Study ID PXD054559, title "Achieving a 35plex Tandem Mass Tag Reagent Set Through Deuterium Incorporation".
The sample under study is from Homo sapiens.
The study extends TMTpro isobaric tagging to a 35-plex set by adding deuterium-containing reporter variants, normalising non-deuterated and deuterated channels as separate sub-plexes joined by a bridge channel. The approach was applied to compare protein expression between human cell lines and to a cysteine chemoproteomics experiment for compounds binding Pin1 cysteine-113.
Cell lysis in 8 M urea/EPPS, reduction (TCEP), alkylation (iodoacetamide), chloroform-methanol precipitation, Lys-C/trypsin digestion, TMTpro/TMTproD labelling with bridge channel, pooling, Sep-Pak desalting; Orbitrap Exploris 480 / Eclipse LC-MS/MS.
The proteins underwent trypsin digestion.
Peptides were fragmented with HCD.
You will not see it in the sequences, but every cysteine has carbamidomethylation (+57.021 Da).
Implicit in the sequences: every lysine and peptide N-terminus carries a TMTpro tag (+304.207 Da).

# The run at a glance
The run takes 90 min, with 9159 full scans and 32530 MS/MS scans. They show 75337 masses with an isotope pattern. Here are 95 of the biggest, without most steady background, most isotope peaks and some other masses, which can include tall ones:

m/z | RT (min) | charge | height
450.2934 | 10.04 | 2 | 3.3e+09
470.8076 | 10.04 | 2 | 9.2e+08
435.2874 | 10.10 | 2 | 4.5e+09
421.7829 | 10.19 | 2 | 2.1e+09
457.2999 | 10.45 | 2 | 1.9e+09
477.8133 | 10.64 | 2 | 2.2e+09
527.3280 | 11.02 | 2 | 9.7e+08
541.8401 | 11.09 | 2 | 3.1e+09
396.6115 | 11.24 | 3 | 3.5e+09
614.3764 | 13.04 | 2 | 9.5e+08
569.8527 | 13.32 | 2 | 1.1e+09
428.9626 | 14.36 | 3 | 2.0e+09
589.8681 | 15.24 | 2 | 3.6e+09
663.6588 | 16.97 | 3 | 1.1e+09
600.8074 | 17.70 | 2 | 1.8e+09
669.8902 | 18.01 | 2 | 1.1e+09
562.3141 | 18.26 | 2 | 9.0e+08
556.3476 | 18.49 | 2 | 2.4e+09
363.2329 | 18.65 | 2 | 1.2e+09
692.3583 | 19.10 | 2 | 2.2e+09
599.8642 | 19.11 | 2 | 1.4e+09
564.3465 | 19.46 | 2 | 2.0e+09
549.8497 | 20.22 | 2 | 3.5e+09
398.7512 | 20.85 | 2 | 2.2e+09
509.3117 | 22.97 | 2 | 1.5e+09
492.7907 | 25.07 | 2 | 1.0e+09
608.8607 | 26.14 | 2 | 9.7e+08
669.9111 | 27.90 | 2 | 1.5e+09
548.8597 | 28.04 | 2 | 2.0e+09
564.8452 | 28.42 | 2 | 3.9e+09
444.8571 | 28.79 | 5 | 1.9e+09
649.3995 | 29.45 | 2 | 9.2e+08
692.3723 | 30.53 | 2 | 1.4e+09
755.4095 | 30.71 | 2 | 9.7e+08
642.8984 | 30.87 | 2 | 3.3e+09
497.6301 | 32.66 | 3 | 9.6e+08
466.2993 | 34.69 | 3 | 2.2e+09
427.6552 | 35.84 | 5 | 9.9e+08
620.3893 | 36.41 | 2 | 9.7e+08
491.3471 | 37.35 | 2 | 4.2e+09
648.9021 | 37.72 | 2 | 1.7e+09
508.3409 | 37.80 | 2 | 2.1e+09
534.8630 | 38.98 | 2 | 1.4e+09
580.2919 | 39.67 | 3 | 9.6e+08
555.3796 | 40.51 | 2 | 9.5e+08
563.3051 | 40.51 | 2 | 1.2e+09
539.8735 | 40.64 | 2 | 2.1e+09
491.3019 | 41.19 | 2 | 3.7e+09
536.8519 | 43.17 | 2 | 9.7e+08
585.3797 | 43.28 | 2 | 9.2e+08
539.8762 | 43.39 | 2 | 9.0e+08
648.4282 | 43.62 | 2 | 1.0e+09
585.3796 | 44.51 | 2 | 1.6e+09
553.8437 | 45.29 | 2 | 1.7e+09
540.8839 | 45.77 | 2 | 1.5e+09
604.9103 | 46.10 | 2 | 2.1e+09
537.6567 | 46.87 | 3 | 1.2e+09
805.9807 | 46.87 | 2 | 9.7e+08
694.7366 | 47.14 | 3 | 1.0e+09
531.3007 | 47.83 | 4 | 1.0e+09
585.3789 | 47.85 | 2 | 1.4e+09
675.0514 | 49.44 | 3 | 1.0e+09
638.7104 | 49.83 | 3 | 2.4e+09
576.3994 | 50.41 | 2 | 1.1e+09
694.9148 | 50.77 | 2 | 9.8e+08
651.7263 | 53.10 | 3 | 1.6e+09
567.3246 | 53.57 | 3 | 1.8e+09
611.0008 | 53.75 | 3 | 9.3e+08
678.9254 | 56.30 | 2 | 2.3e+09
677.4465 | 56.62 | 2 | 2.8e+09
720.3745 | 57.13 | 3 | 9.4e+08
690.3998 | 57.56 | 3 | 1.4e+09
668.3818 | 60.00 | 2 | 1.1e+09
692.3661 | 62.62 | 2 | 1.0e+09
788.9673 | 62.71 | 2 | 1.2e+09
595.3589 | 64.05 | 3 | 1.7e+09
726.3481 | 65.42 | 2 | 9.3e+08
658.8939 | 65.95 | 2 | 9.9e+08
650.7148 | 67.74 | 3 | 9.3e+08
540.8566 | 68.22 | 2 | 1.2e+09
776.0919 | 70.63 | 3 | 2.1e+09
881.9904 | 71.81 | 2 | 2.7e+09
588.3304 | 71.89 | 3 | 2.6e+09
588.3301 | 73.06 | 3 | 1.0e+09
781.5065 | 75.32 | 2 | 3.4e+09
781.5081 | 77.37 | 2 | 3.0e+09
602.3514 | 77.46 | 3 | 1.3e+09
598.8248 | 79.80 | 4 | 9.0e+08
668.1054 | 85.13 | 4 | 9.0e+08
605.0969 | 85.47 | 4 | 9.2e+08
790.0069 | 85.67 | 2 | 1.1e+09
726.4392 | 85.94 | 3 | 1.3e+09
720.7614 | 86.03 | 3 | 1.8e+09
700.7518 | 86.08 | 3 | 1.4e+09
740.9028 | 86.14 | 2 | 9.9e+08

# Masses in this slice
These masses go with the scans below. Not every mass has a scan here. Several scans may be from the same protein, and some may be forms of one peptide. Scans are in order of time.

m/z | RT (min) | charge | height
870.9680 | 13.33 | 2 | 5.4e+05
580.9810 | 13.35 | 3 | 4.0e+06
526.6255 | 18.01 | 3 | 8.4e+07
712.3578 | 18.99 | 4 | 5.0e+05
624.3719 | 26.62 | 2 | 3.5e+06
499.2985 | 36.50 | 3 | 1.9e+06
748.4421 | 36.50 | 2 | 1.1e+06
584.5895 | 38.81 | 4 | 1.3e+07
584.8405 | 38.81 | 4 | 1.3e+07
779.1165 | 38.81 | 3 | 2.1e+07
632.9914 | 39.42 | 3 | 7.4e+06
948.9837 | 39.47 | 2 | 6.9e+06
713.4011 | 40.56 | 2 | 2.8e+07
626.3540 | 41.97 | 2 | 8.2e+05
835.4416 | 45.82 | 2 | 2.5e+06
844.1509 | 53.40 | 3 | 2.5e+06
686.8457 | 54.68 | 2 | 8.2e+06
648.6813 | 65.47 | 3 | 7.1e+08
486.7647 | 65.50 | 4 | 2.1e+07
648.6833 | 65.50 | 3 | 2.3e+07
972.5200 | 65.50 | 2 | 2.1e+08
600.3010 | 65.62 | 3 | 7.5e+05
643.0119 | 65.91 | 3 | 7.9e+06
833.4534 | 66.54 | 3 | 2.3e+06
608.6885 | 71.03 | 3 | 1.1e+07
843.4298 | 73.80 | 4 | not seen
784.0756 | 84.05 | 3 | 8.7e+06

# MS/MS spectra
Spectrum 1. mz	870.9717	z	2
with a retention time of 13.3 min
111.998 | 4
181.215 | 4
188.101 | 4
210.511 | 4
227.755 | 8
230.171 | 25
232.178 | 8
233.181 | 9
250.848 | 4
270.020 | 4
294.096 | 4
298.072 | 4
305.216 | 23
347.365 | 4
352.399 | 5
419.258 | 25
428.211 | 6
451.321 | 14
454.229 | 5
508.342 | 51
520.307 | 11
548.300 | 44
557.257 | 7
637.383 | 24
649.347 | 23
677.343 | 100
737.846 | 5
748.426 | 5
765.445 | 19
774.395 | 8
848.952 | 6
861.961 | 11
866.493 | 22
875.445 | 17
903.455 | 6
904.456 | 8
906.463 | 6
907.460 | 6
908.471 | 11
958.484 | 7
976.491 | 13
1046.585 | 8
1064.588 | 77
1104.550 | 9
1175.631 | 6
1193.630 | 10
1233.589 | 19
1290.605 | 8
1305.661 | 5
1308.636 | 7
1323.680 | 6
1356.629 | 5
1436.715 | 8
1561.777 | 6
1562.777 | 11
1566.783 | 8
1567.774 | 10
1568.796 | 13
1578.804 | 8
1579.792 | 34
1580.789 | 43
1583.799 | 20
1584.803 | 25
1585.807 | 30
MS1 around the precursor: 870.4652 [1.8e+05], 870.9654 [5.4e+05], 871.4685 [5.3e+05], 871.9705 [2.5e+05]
Possible peptides: {"NEEPTTQEGK": "90%"}
Interpreted peaks: y(1) (451.321), y(2) (508.342), y(3) (637.383), y(4) (765.445), y(5) (866.493), y(7) (1064.588), y(8) (1193.630), b(1) (419.258), b(2) (548.300), b(3) (677.343), b(4) (774.395), b(5) (875.445), b(6) (976.491), b(7) (1104.550), b(8) (1233.589), b(9) (1290.605), y(7)-H2O (1046.585), y(8)-H2O (1175.631), y(9)-NH3 (1305.661), b(6)-H2O (958.484), a(2) (520.307), a(3) (649.347), precursor-H2O^2+ (861.961), int PTTQ (428.211), int PTTQE (557.257), intact tag (305.216)

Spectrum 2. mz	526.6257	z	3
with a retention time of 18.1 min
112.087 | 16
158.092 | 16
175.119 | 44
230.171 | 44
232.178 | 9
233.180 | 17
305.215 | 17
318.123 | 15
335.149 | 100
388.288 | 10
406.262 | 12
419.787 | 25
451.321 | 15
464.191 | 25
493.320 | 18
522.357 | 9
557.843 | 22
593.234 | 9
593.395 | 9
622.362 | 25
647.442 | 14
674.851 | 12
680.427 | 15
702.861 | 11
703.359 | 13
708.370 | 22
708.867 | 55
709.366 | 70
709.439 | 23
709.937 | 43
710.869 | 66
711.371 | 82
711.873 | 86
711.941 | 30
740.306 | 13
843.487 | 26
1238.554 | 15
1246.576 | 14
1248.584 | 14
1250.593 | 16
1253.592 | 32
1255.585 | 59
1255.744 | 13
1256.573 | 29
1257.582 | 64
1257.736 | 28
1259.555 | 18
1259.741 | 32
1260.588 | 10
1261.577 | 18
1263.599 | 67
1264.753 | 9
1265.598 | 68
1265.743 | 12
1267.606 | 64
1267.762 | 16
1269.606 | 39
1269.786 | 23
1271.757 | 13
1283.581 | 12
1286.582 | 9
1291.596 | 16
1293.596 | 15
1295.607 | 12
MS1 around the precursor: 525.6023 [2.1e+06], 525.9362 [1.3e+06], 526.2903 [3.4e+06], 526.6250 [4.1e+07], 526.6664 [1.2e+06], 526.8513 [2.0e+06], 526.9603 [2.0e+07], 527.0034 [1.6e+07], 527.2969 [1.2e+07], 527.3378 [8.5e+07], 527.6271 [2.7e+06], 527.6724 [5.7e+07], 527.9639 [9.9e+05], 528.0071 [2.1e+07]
Possible peptides: {"TKFEECR": "99%"}
Interpreted peaks: y(1) (175.119), y(2) (335.149), y(3) (464.191), y(4) (593.234), y(5) (740.306), b(1) (406.262), b(2)^2+ (419.787), b(3)^2+ (493.320), b(4)^2+ (557.843), b(5)^2+ (622.362), y(1)-NH3 (158.092), y(2)-NH3 (318.123), immonium R-NH3 (112.087), intact tag (305.215)

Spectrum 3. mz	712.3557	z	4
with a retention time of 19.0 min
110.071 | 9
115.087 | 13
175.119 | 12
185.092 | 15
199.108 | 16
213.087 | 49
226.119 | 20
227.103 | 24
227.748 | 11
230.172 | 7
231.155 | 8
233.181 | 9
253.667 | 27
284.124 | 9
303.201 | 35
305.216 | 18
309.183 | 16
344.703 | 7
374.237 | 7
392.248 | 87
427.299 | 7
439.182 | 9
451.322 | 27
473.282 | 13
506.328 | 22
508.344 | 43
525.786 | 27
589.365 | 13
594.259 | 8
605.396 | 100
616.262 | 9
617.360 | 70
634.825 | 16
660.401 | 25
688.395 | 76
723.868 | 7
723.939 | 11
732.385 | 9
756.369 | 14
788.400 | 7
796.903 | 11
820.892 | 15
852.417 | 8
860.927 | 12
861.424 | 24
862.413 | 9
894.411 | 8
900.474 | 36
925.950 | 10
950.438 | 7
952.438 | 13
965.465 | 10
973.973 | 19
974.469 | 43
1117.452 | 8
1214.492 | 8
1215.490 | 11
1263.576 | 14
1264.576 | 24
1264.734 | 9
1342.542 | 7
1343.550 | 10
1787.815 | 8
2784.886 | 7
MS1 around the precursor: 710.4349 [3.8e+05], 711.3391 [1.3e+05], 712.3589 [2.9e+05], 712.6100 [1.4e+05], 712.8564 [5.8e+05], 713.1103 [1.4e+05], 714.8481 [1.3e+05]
Possible peptides: {"SPQAPDPEEEENRDSQQPGK": "90%"}
Interpreted peaks: y(1) (451.322), y(2) (508.344), y(3) (605.396), y(3)^2+ (303.201), y(12)^2+ (860.927), y(14)^2+ (973.973), b(1) (392.248), b(3) (617.360), b(4) (688.395), b(6) (900.474), y(12)-NH3^2+ (852.417), y(14)-NH3^2+ (965.465), a(3) (589.365), a(4) (660.401), int PD-CO (185.092), int PE-CO (199.108), int PD (213.087), int PQ (226.119), int PE (227.103), int APD (284.124), int PDPE (439.182), intact tag (305.216), y(14)^2+ isotope (974.469)

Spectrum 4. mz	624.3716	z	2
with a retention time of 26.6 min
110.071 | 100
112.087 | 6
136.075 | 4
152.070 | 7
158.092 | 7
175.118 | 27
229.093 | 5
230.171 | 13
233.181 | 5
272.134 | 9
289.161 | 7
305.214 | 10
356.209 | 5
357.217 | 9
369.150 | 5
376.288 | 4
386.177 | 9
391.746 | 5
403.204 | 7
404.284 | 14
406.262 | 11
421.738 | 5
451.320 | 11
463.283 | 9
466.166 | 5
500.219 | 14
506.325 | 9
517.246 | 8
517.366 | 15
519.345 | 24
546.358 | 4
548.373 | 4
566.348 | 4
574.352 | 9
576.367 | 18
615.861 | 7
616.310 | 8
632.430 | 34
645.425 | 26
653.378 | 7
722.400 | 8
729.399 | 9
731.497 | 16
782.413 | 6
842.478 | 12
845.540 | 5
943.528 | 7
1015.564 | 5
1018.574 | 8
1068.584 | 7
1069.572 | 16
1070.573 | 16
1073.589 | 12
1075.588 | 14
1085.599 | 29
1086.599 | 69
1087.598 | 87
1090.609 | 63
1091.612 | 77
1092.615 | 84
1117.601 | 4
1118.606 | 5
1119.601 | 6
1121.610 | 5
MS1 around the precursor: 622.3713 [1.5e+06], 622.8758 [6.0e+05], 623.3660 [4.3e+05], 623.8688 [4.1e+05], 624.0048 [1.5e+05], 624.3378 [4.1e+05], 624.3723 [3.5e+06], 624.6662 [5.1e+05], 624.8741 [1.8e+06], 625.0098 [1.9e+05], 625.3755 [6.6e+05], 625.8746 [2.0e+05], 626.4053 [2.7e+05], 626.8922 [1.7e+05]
Possible peptides: {"TLLVNNNR": "99%"}
Interpreted peaks: y(1) (175.118), y(2) (289.161), y(3) (403.204), y(4) (517.246), y(5) (616.310), y(6) (729.399), y(7) (842.478), b(1) (406.262), b(2) (519.345), b(3) (632.430), b(4) (731.497), b(5) (845.540), y(1)-NH3 (158.092), y(2)-NH3 (272.134), y(3)-NH3 (386.177), y(4)-NH3 (500.219), precursor-NH3^2+ (615.861), immonium R-NH3 (112.087), intact tag (305.214)

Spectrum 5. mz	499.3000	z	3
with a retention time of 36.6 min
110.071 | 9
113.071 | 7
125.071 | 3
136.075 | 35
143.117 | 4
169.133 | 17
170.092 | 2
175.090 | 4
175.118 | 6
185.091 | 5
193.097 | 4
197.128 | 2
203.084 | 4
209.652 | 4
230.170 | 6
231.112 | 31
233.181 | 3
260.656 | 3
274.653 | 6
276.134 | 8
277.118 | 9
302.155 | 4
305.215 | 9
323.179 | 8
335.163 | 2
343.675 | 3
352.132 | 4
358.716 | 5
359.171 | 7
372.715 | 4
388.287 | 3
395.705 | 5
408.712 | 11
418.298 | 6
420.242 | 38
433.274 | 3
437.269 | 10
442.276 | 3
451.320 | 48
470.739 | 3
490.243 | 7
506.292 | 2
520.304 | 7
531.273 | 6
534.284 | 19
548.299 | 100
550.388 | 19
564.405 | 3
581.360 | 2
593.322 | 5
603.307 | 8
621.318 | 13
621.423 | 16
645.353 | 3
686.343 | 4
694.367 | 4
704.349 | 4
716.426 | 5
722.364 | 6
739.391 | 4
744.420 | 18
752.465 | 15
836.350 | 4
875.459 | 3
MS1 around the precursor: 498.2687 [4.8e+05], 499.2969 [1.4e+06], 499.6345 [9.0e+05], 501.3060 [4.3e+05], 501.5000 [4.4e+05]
Possible peptides: {"DQPVMAVK": "99%"}
Interpreted peaks: y(1) (451.320), y(2) (550.388), y(3) (621.423), y(4) (752.465), b(1) (420.242), b(2) (548.299), b(3) (645.353), b(4) (744.420), b(5) (875.459), b(2)-NH3 (531.273), a(2) (520.304), a(4) (716.426), int PV-CO (169.133), int MA-CO (175.090), int PV (197.128), int MA (203.084), int VMA (302.155), intact tag (305.215)

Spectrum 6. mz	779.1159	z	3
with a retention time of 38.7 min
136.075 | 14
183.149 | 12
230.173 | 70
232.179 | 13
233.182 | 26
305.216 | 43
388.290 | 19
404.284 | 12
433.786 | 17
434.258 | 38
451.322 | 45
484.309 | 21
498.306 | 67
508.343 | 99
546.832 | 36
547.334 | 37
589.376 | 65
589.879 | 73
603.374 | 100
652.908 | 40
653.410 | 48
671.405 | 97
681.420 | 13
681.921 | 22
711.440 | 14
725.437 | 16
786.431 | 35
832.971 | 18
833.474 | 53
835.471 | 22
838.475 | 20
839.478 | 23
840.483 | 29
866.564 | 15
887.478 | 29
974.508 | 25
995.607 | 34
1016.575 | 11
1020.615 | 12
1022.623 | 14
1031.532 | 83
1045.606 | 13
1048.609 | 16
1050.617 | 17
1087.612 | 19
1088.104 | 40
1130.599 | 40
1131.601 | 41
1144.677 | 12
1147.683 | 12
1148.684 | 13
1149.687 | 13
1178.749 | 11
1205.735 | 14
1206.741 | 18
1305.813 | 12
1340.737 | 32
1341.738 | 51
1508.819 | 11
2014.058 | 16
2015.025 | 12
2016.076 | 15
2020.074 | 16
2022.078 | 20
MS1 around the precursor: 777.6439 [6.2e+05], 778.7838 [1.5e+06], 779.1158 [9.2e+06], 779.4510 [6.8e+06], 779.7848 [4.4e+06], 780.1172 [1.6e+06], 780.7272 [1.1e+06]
Possible peptides: {"EKEPIVGSTDYGK": "99%"}
Interpreted peaks: y(1) (451.322), y(2) (508.343), y(3) (671.405), y(4) (786.431), y(5) (887.478), y(6) (974.508), y(7) (1031.532), y(8) (1130.599), y(10) (1340.737), b(1) (434.258), b(2) (866.564), b(2)^2+ (433.786), b(3) (995.607), b(3)^2+ (498.306), b(4)^2+ (546.832), b(5) (1205.735), b(5)^2+ (603.374), b(6)^2+ (652.908), b(7)^2+ (681.420), b(10)^2+ (832.971), immonium Y (136.075), intact tag (305.216), b(4)^2+ isotope (547.334), b(6)^2+ isotope (653.410), y(8) isotope (1131.601), b(5) isotope (1206.741), y(10) isotope (1341.738)

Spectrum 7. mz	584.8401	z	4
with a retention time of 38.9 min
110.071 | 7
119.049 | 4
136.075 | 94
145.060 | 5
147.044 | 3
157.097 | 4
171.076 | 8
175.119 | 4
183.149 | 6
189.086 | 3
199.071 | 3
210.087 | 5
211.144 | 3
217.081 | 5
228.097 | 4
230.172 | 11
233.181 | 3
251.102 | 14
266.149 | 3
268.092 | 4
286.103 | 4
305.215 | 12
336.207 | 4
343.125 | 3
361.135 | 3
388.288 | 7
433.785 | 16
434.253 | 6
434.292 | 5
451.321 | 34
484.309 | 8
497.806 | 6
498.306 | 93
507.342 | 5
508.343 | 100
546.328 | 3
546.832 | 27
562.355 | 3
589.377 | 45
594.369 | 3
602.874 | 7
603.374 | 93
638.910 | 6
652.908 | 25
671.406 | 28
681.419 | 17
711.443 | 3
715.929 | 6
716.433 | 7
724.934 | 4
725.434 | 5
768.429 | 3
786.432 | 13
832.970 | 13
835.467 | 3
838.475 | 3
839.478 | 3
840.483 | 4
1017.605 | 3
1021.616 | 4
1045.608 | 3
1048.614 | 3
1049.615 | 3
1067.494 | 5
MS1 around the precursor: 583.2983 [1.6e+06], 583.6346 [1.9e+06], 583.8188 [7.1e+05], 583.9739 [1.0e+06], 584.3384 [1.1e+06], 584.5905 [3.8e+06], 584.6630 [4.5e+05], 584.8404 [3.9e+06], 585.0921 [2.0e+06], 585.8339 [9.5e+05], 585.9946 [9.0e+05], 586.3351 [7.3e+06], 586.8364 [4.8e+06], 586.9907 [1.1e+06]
Possible peptides: {"EKEPIVGSTDYGK as its M+1 isotope": "99%"}
Interpreted peaks: y(1) (451.321), y(2) (508.343), y(3) (671.406), y(3)^2+ (336.207), y(4) (786.432), b(1) (434.253), b(2)^2+ (433.785), b(3)^2+ (498.306), b(4)^2+ (546.832), b(5)^2+ (603.374), b(6)^2+ (652.908), b(7)^2+ (681.419), b(8)^2+ (724.934), b(10)^2+ (832.970), y(1)-NH3 (434.292), y(4)-H2O (768.429), b(5)-H2O^2+ (594.369), b(8)-H2O^2+ (715.929), int GS (145.060), int VG (157.097), int ST-H2O (171.076), int PI-CO (183.149), int ST (189.086), int TD-H2O (199.071), int PI (211.144), int TD (217.081), int GSTD (361.135), int KE (562.355), immonium Y (136.075), intact tag (305.215), b(8)-H2O^2+ isotope (716.433), b(8)^2+ isotope (725.434)

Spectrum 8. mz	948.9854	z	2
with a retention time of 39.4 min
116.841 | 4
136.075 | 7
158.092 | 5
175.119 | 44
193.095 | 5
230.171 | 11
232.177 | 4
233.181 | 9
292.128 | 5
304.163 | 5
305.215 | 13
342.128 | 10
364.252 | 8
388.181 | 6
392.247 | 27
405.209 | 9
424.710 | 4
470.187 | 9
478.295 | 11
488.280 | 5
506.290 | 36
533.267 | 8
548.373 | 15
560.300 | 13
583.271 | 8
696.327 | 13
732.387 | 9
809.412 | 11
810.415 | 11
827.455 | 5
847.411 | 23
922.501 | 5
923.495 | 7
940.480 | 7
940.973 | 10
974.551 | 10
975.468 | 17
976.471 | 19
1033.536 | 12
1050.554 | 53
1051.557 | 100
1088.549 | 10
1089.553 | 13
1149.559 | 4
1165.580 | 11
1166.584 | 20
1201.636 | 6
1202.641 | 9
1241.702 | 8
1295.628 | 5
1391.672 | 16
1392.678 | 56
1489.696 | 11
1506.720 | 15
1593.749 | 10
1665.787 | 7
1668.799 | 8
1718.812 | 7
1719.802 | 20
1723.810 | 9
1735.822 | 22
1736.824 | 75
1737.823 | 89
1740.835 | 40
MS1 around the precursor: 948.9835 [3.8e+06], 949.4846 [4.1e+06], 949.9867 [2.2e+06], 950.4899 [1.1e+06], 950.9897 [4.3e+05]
Possible peptides: {"SNPEDQILYQTER": "99%"}
Interpreted peaks: y(1) (175.119), y(2) (304.163), y(3) (405.209), y(4) (533.267), y(5) (696.327), y(6) (809.412), y(7) (922.501), y(8) (1050.554), y(9) (1165.580), y(11) (1391.672), b(1) (392.247), b(2) (506.290), b(4) (732.387), b(5) (847.411), b(6) (975.468), b(7) (1088.549), b(8) (1201.636), y(1)-NH3 (158.092), y(3)-NH3 (388.181), y(8)-NH3 (1033.536), b(2)-H2O (488.280), a(1) (364.252), a(2) (478.295), precursor-NH3^2+ (940.480), int PED (342.128), int PEDQ (470.187), int PEDQI (583.271), immonium Y (136.075), intact tag (305.215), y(6) isotope (810.415), precursor-NH3^2+ isotope (940.973), b(6) isotope (976.471)

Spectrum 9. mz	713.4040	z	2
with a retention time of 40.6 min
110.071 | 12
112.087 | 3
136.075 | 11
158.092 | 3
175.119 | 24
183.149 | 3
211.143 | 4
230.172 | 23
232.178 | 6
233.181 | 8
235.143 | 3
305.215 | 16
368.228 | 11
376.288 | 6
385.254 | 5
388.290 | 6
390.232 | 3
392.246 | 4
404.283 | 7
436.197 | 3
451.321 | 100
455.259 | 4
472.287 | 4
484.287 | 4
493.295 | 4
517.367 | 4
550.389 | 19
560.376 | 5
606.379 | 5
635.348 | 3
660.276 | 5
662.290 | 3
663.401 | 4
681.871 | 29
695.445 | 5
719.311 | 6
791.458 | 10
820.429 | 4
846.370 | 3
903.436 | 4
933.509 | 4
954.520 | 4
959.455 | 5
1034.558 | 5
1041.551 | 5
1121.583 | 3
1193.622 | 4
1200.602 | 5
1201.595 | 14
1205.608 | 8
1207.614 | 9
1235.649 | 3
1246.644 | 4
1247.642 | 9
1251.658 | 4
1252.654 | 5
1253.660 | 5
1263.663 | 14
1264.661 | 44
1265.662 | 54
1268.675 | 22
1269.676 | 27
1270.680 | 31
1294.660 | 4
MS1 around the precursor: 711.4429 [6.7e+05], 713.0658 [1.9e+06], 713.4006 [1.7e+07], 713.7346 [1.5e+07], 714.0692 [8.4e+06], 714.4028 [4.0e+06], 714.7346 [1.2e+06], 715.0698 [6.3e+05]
Possible peptides: {"STLGQYSPLR": "99%"}
Interpreted peaks: y(1) (175.119), y(3) (385.254), y(4) (472.287), y(5) (635.348), y(7) (820.429), y(8) (933.509), y(9) (1034.558), b(1) (392.246), b(2) (493.295), b(3) (606.379), b(4) (663.401), b(5) (791.458), b(6) (954.520), b(7) (1041.551), y(1)-NH3 (158.092), y(3)-NH3 (368.228), y(4)-NH3 (455.259), b(8)-NH3 (1121.583), immonium R-NH3 (112.087), immonium Y (136.075), intact tag (305.215)

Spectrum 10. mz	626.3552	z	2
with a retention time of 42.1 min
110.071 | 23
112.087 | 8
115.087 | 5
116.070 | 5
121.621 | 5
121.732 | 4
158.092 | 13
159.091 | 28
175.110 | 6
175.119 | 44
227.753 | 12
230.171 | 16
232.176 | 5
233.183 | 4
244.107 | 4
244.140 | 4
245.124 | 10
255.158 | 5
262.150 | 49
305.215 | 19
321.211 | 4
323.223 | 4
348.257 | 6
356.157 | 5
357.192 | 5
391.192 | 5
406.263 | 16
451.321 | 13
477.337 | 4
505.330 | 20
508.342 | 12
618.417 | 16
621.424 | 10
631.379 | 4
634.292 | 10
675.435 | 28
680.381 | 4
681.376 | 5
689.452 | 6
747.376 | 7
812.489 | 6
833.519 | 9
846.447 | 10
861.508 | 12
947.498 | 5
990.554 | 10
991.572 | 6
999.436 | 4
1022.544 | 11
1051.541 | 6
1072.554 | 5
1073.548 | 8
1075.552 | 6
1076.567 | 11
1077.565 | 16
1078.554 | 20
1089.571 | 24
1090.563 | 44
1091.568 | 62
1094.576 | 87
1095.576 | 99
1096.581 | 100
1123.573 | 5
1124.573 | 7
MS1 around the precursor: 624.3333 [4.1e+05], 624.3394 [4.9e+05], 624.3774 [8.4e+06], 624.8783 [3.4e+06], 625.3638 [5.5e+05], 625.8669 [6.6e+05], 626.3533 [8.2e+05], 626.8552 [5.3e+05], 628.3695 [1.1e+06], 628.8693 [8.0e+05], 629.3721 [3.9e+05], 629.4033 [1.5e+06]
Possible peptides: {"TVLGWESR": "99%"}
Interpreted peaks: y(1) (175.119), y(2) (262.150), y(3) (391.192), y(5) (634.292), y(6) (747.376), y(7) (846.447), b(1) (406.263), b(2) (505.330), b(3) (618.417), b(4) (675.435), b(5) (861.508), b(6) (990.554), y(1)-NH3 (158.092), y(2)-H2O (244.140), y(2)-NH3 (245.124), a(2) (477.337), a(5) (833.519), int LGW (357.192), immonium R-NH3 (112.087), immonium W (159.091), intact tag (305.215)

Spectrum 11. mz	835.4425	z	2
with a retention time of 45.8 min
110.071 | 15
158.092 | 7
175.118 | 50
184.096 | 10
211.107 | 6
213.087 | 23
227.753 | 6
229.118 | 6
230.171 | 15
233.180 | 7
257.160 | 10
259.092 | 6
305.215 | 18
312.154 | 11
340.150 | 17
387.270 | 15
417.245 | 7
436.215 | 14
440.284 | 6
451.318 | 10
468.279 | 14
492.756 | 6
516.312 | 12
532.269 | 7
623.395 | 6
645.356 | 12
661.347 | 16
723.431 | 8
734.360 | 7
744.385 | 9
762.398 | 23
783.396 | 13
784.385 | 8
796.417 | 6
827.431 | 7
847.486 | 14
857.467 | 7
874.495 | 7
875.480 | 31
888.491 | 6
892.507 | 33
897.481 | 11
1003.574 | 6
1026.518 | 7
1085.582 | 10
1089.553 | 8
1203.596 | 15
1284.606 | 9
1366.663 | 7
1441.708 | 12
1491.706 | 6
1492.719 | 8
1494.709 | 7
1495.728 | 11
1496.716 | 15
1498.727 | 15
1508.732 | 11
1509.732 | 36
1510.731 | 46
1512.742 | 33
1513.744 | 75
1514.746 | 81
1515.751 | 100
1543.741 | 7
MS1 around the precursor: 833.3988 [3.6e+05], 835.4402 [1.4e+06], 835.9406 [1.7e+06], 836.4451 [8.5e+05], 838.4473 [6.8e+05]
Possible peptides: {"YNSNLEEEIVR": "90%"}
Interpreted peaks: y(1) (175.118), y(3) (387.270), y(4) (516.312), y(5) (645.356), b(1) (468.279), b(4) (783.396), y(1)-NH3 (158.092), y(2)-NH3 (257.160), y(8)-NH3^2+ (492.756), a(1) (440.284), intact tag (305.215)

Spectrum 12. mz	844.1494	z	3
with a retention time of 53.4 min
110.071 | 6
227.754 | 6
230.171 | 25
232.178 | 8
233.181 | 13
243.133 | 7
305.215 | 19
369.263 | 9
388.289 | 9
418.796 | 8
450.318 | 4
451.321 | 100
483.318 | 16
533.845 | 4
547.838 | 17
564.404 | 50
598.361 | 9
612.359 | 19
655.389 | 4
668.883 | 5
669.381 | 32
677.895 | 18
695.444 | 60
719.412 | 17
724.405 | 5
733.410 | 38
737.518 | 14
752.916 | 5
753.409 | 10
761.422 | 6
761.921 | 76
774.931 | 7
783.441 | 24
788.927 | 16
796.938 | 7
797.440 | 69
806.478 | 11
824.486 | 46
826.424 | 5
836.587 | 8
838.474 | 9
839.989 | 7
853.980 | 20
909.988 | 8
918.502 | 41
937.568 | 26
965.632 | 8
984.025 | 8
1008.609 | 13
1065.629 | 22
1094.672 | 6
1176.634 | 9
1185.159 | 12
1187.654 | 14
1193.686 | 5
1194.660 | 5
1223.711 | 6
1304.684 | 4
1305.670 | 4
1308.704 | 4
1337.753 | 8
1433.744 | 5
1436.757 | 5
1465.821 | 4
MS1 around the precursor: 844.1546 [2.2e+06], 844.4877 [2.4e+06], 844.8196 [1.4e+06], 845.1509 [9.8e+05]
Possible peptides: {"KVEEENQGALEMIK": "99%"}
Interpreted peaks: y(1) (451.321), y(2) (564.404), y(3) (695.444), y(4) (824.486), y(5) (937.568), y(6) (1008.609), y(7) (1065.629), y(8) (1193.686), b(1) (737.518), b(1)^2+ (369.263), b(2) (836.587), b(2)^2+ (418.796), b(3) (965.632), b(3)^2+ (483.318), b(4) (1094.672), b(4)^2+ (547.838), b(5) (1223.711), b(5)^2+ (612.359), b(6) (1337.753), b(6)^2+ (669.381), b(7) (1465.821), b(7)^2+ (733.410), b(8)^2+ (761.921), b(9)^2+ (797.440), b(10)^2+ (853.980), b(11)^2+ (918.502), b(12)^2+ (984.025), y(4)-H2O (806.478), b(7)-H2O^2+ (724.405), b(8)-H2O^2+ (752.916), b(8)-NH3^2+ (753.409), b(9)-NH3^2+ (788.927), b(11)-NH3^2+ (909.988), precursor-NH3^3+ (838.474), int LE (243.133), intact tag (305.215)

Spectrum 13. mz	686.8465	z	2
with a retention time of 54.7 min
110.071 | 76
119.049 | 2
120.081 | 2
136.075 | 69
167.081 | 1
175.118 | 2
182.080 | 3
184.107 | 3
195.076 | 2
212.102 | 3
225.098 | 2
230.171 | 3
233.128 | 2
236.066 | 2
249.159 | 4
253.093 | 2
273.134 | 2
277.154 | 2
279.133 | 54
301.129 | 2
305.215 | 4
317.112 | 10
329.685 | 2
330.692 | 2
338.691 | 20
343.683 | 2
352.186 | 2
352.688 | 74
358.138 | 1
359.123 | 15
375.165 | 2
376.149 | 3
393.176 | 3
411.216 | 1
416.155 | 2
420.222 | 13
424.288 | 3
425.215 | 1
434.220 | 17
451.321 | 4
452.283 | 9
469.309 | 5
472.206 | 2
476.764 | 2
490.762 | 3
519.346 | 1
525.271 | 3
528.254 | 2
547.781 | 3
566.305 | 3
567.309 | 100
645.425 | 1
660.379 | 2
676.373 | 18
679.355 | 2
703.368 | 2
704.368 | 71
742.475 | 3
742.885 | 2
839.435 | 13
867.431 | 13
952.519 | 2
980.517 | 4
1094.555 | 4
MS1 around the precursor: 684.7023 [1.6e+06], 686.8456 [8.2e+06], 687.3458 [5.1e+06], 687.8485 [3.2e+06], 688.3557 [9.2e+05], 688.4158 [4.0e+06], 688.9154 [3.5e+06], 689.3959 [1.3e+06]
Possible peptides: {"FDHYLNPY": "99%"}
Interpreted peaks: y(1) (182.080), y(2) (279.133), y(3) (393.176), b(1) (452.283), b(2) (567.309), b(3) (704.368), b(4) (867.431), b(4)^2+ (434.220), b(5) (980.517), b(5)^2+ (490.762), b(6) (1094.555), b(6)^2+ (547.781), y(3)-H2O (375.165), y(3)-NH3 (376.149), b(4)-H2O^2+ (425.215), a(1) (424.288), a(3) (676.373), a(4) (839.435), a(5) (952.519), int NP-CO (184.107), int NP (212.102), int DH-CO (225.098), int YL-CO (249.159), int DH (253.093), int HY-CO (273.134), int YL (277.154), int HY (301.129), int DHY (416.155), int HYLN (528.254), immonium H (110.071), immonium F (120.081), immonium Y (136.075), intact tag (305.215)

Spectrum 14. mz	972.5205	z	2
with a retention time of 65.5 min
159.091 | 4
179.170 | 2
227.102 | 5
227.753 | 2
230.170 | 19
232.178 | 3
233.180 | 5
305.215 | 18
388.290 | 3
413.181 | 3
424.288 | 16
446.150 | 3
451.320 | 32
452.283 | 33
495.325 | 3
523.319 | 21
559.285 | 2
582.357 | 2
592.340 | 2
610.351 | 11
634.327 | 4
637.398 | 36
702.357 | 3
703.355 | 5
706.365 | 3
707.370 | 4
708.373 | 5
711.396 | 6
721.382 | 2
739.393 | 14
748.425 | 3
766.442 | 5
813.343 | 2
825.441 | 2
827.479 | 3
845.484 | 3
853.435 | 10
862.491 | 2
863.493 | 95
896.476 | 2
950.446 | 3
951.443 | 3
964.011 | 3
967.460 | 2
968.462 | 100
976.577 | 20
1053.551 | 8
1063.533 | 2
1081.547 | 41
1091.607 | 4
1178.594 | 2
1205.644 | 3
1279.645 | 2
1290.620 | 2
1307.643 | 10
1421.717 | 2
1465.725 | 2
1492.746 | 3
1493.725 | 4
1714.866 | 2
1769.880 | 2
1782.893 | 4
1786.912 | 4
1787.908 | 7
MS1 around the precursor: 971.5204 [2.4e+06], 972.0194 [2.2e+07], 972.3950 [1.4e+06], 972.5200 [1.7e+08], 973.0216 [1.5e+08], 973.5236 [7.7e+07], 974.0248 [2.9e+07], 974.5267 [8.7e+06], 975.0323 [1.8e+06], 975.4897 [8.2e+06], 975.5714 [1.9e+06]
Possible peptides: {"FASENDLPEWK": "99%"}
Interpreted peaks: y(1) (451.320), y(2) (637.398), y(3) (766.442), y(4) (863.493), y(5) (976.577), y(6) (1091.607), y(7) (1205.644), y(9) (1421.717), y(10) (1492.746), b(1) (452.283), b(2) (523.319), b(3) (610.351), b(4) (739.393), b(5) (853.435), b(6) (968.462), b(7) (1081.547), b(8) (1178.594), b(9) (1307.643), b(10) (1493.725), y(3)-H2O (748.425), y(4)-H2O (845.484), y(9)-H2O^2+ (702.357), b(3)-H2O (592.340), b(4)-H2O (721.382), b(6)-H2O (950.446), b(6)-NH3 (951.443), b(7)-H2O (1063.533), b(9)-NH3 (1290.620), a(1) (424.288), a(2) (495.325), a(3) (582.357), a(4) (711.396), a(5) (825.441), a(7) (1053.551), a(9) (1279.645), a(10) (1465.725), precursor-NH3^2+ (964.011), int PE (227.102), int PEW (413.181), int SEND (446.150), immonium W (159.091), intact tag (305.215)

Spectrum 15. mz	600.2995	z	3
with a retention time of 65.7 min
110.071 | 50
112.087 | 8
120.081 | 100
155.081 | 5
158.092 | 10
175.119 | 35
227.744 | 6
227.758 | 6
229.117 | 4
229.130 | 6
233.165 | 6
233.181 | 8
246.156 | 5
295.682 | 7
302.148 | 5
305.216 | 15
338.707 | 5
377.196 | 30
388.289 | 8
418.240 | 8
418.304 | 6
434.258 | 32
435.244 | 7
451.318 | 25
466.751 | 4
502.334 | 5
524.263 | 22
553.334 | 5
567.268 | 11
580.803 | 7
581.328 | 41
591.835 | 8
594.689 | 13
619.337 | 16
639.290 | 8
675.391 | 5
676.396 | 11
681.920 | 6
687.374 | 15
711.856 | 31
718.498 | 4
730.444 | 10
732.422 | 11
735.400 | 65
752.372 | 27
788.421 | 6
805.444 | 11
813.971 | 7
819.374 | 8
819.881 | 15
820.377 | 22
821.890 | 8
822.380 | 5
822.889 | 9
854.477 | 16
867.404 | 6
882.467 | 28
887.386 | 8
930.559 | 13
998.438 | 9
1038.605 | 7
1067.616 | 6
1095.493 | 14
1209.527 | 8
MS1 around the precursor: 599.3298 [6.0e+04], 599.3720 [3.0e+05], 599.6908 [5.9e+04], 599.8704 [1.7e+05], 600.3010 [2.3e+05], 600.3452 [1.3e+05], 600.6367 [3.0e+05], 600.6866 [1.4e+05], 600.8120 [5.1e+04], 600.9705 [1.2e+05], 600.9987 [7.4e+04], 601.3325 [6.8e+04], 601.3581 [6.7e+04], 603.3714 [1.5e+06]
Possible peptides: {"ERNPMDIFDMAR": "99%"}
Interpreted peaks: y(1) (175.119), y(2) (246.156), y(3) (377.196), y(5) (639.290), y(6) (752.372), y(7) (867.404), y(8) (998.438), y(9) (1095.493), y(10) (1209.527), b(1) (434.258), b(2)^2+ (295.682), b(5)^2+ (466.751), b(6)^2+ (524.263), b(7)^2+ (580.803), b(9)^2+ (711.856), y(1)-NH3 (158.092), y(2)-NH3 (229.130), b(3)-NH3 (687.374), a(3) (676.396), int DI (229.117), immonium R-NH3 (112.087), immonium F (120.081), intact tag (305.216)

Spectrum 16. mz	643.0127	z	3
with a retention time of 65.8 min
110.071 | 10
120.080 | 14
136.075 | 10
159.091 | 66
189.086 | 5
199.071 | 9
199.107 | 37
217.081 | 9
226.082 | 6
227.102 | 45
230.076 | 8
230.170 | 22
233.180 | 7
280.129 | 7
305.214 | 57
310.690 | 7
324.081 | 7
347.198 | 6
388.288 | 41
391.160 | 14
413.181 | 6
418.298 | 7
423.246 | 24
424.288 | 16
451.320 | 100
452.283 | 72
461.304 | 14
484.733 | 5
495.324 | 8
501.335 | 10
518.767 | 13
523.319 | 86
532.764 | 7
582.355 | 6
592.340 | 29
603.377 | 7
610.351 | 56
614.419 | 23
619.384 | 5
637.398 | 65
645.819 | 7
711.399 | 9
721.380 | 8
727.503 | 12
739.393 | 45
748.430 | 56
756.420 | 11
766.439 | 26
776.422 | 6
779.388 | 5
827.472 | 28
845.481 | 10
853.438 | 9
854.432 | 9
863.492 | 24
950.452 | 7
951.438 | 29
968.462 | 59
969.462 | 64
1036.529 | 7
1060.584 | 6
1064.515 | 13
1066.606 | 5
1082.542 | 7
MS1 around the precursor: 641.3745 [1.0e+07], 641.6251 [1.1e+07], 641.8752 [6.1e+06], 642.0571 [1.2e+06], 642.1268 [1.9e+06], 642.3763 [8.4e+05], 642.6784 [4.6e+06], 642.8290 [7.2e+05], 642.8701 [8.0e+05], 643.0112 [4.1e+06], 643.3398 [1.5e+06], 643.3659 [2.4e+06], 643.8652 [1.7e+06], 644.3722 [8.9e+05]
Possible peptides: no peptide assigned

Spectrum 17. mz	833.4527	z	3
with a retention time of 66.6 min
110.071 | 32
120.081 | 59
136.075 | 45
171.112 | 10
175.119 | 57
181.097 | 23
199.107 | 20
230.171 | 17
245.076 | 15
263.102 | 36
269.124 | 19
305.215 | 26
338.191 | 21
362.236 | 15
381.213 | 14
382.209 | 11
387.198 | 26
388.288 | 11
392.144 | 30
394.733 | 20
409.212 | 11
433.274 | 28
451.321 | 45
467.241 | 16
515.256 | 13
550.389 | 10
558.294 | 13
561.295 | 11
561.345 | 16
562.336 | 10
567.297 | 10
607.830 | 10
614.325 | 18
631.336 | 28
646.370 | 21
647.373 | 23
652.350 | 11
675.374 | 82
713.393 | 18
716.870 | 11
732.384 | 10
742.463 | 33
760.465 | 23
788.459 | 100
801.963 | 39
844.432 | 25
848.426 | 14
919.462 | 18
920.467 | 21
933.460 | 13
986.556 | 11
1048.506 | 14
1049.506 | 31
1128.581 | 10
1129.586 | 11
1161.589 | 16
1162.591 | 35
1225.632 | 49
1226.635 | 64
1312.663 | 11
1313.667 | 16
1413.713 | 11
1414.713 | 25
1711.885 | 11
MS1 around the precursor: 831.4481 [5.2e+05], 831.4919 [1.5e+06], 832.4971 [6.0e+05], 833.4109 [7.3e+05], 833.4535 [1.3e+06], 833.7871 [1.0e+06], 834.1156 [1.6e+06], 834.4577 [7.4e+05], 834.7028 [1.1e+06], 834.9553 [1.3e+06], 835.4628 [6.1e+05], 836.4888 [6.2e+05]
Possible peptides: {"QQNLPTVTSPGNLMVVQPDR": "99%"}
Interpreted peaks: y(1) (175.119), y(3) (387.198), y(4) (515.256), y(5) (614.325), y(6) (713.393), y(7) (844.432), y(10) (1128.581), y(11) (1225.632), y(12) (1312.663), y(13) (1413.713), b(1) (433.274), b(3) (675.374), b(4) (788.459), b(6) (986.556), a(3) (647.373), a(4) (760.465), int PGN (269.124), int PGNL (382.209), intact tag (305.215), y(10) isotope (1129.586), y(11) isotope (1226.635), y(12) isotope (1313.667)

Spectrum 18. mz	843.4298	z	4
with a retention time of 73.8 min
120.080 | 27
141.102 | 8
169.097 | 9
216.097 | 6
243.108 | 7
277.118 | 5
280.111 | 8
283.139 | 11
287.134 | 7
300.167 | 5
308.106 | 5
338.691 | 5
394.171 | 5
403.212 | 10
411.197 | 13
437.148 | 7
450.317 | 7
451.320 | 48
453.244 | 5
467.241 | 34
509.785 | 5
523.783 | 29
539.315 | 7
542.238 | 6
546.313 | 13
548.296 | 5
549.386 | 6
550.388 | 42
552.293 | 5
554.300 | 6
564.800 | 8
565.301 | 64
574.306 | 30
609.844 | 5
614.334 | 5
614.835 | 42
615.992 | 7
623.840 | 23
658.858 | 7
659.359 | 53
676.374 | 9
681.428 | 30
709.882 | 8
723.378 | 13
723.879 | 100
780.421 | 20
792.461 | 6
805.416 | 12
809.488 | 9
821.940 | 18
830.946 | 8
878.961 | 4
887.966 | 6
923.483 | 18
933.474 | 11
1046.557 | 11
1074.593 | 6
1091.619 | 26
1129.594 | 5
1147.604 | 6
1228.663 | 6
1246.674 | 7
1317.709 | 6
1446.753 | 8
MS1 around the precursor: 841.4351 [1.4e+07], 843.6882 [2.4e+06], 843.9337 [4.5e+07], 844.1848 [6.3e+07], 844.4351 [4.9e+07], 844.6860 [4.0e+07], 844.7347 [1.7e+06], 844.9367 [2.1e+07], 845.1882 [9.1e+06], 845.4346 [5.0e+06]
Possible peptides: {"AYHEQFSVSDITTACFESSNQLVK as its M+1 isotope": "85%"}
Interpreted peaks: y(1) (451.320), y(2) (550.388), b(2) (539.315), b(3) (676.374), b(3)^2+ (338.691), b(4) (805.416), b(4)^2+ (403.212), b(5) (933.474), b(5)^2+ (467.241), int CFE (437.148), int HEQF (542.238), immonium F (120.080)

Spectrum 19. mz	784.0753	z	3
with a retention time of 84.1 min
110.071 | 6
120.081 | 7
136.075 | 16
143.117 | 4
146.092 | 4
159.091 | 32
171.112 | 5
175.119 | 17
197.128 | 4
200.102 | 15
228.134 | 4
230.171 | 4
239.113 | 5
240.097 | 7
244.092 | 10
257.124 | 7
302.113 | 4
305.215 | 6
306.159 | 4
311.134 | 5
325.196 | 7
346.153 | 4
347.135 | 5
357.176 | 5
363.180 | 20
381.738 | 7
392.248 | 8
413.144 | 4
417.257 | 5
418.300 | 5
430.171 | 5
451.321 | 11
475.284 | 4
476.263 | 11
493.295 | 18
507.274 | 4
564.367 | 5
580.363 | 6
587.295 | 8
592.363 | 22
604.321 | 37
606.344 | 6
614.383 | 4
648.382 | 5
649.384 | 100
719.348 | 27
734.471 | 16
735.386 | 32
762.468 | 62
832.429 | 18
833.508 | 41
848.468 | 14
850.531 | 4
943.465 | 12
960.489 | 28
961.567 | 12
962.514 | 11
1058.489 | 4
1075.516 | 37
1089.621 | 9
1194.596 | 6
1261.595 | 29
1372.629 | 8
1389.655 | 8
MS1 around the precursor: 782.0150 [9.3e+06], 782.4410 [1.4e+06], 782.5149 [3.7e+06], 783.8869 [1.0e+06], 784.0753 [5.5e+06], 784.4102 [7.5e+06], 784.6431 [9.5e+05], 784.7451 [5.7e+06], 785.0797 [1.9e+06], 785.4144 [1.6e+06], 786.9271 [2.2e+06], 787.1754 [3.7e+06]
Possible peptides: {"STVGLAQQWDQLDQLGMR": "99%"}
Interpreted peaks: y(1) (175.119), y(2) (306.159), y(3) (363.180), y(4) (476.263), y(5) (604.321), y(6) (719.348), y(7) (832.429), y(8) (960.489), y(9) (1075.516), y(10) (1261.595), y(11) (1389.655), b(1) (392.248), b(2) (493.295), b(3) (592.363), b(4) (649.384), b(5) (762.468), b(6) (833.508), b(7) (961.567), b(8) (1089.621), y(3)-NH3 (346.153), y(5)-NH3 (587.295), y(8)-NH3 (943.465), y(9)-NH3 (1058.489), y(11)-NH3 (1372.629), b(2)-H2O (475.284), a(3) (564.367), a(5) (734.471), int GL-CO (143.117), int GL (171.112), int AQ (200.102), int DQ (244.092), int QQ (257.124), int WD (302.113), int DQL (357.176), int QWD (430.171), immonium W (159.091), intact tag (305.215)

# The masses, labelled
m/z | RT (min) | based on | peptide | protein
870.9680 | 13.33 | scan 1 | NEEPTTQEGK | SPECC1
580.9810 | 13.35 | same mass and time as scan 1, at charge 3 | NEEPTTQEGK | SPECC1
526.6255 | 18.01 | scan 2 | TKFEECR | RANBP1
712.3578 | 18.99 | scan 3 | SPQAPDPEEEENRDSQQPGK | FANCE
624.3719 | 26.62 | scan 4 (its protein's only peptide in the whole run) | TLLVNNNR | SNRPA1 (rests on one peptide)
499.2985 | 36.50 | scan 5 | DQPVMAVK | FANCE
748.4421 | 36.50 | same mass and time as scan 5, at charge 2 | DQPVMAVK | FANCE
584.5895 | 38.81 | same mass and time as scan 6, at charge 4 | EKEPIVGSTDYGK | SPTAN1
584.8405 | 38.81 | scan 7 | EKEPIVGSTDYGK as its M+1 isotope | SPTAN1
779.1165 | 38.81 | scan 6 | EKEPIVGSTDYGK | SPTAN1
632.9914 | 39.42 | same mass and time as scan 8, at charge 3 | SNPEDQILYQTER | MLEC
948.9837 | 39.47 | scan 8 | SNPEDQILYQTER | MLEC
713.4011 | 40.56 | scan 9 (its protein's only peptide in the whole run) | STLGQYSPLR | CFAP97 (rests on one peptide)
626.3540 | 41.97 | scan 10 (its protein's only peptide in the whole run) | TVLGWESR | KIF24 (rests on one peptide)
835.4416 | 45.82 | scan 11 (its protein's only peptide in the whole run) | YNSNLEEEIVR | RASSF8 (rests on one peptide)
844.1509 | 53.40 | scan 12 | KVEEENQGALEMIK | SPECC1
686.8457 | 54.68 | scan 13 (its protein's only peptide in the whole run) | FDHYLNPY | SFSWAP (rests on one peptide)
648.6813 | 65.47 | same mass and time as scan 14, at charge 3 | FASENDLPEWK | RANBP1
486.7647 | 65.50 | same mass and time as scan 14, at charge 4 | FASENDLPEWK | RANBP1
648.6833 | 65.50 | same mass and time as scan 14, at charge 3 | FASENDLPEWK | RANBP1
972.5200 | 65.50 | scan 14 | FASENDLPEWK | RANBP1
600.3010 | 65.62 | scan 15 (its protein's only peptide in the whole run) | ERNPMDIFDMAR | CSPP1 (rests on one peptide)
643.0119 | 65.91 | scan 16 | no label | -
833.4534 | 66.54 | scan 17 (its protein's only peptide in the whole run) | QQNLPTVTSPGNLMVVQPDR | PIK3AP1 (rests on one peptide)
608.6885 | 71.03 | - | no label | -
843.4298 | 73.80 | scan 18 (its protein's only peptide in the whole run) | AYHEQFSVSDITTACFESSNQLVK as its M+1 isotope | TUBAL3 (rests on one peptide)
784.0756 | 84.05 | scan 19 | STVGLAQQWDQLDQLGMR | SPTAN1

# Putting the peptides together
- Scans 1 and 12: 2 peptides of Cytospin-B (SPECC1, Q5M775). These scans cover residues 453-462 and 497-510 of its 1068 residues.
- Scans 2 and 14: 2 peptides of Ran-specific GTPase-activating protein (RANBP1, P43487). These scans cover residues 58-68 and 153-159 of its 201 residues.
- Scans 3 and 5: 2 peptides of Fanconi anemia group E protein (FANCE, Q9HB96). These scans cover residues 180-199 and 253-260 of its 536 residues.
- Scans 6, 7 and 19: 2 peptides of Spectrin alpha chain, non-erythrocytic 1 (SPTAN1, Q13813). These scans cover residues 908-920 and 2286-2303 of its 2472 residues.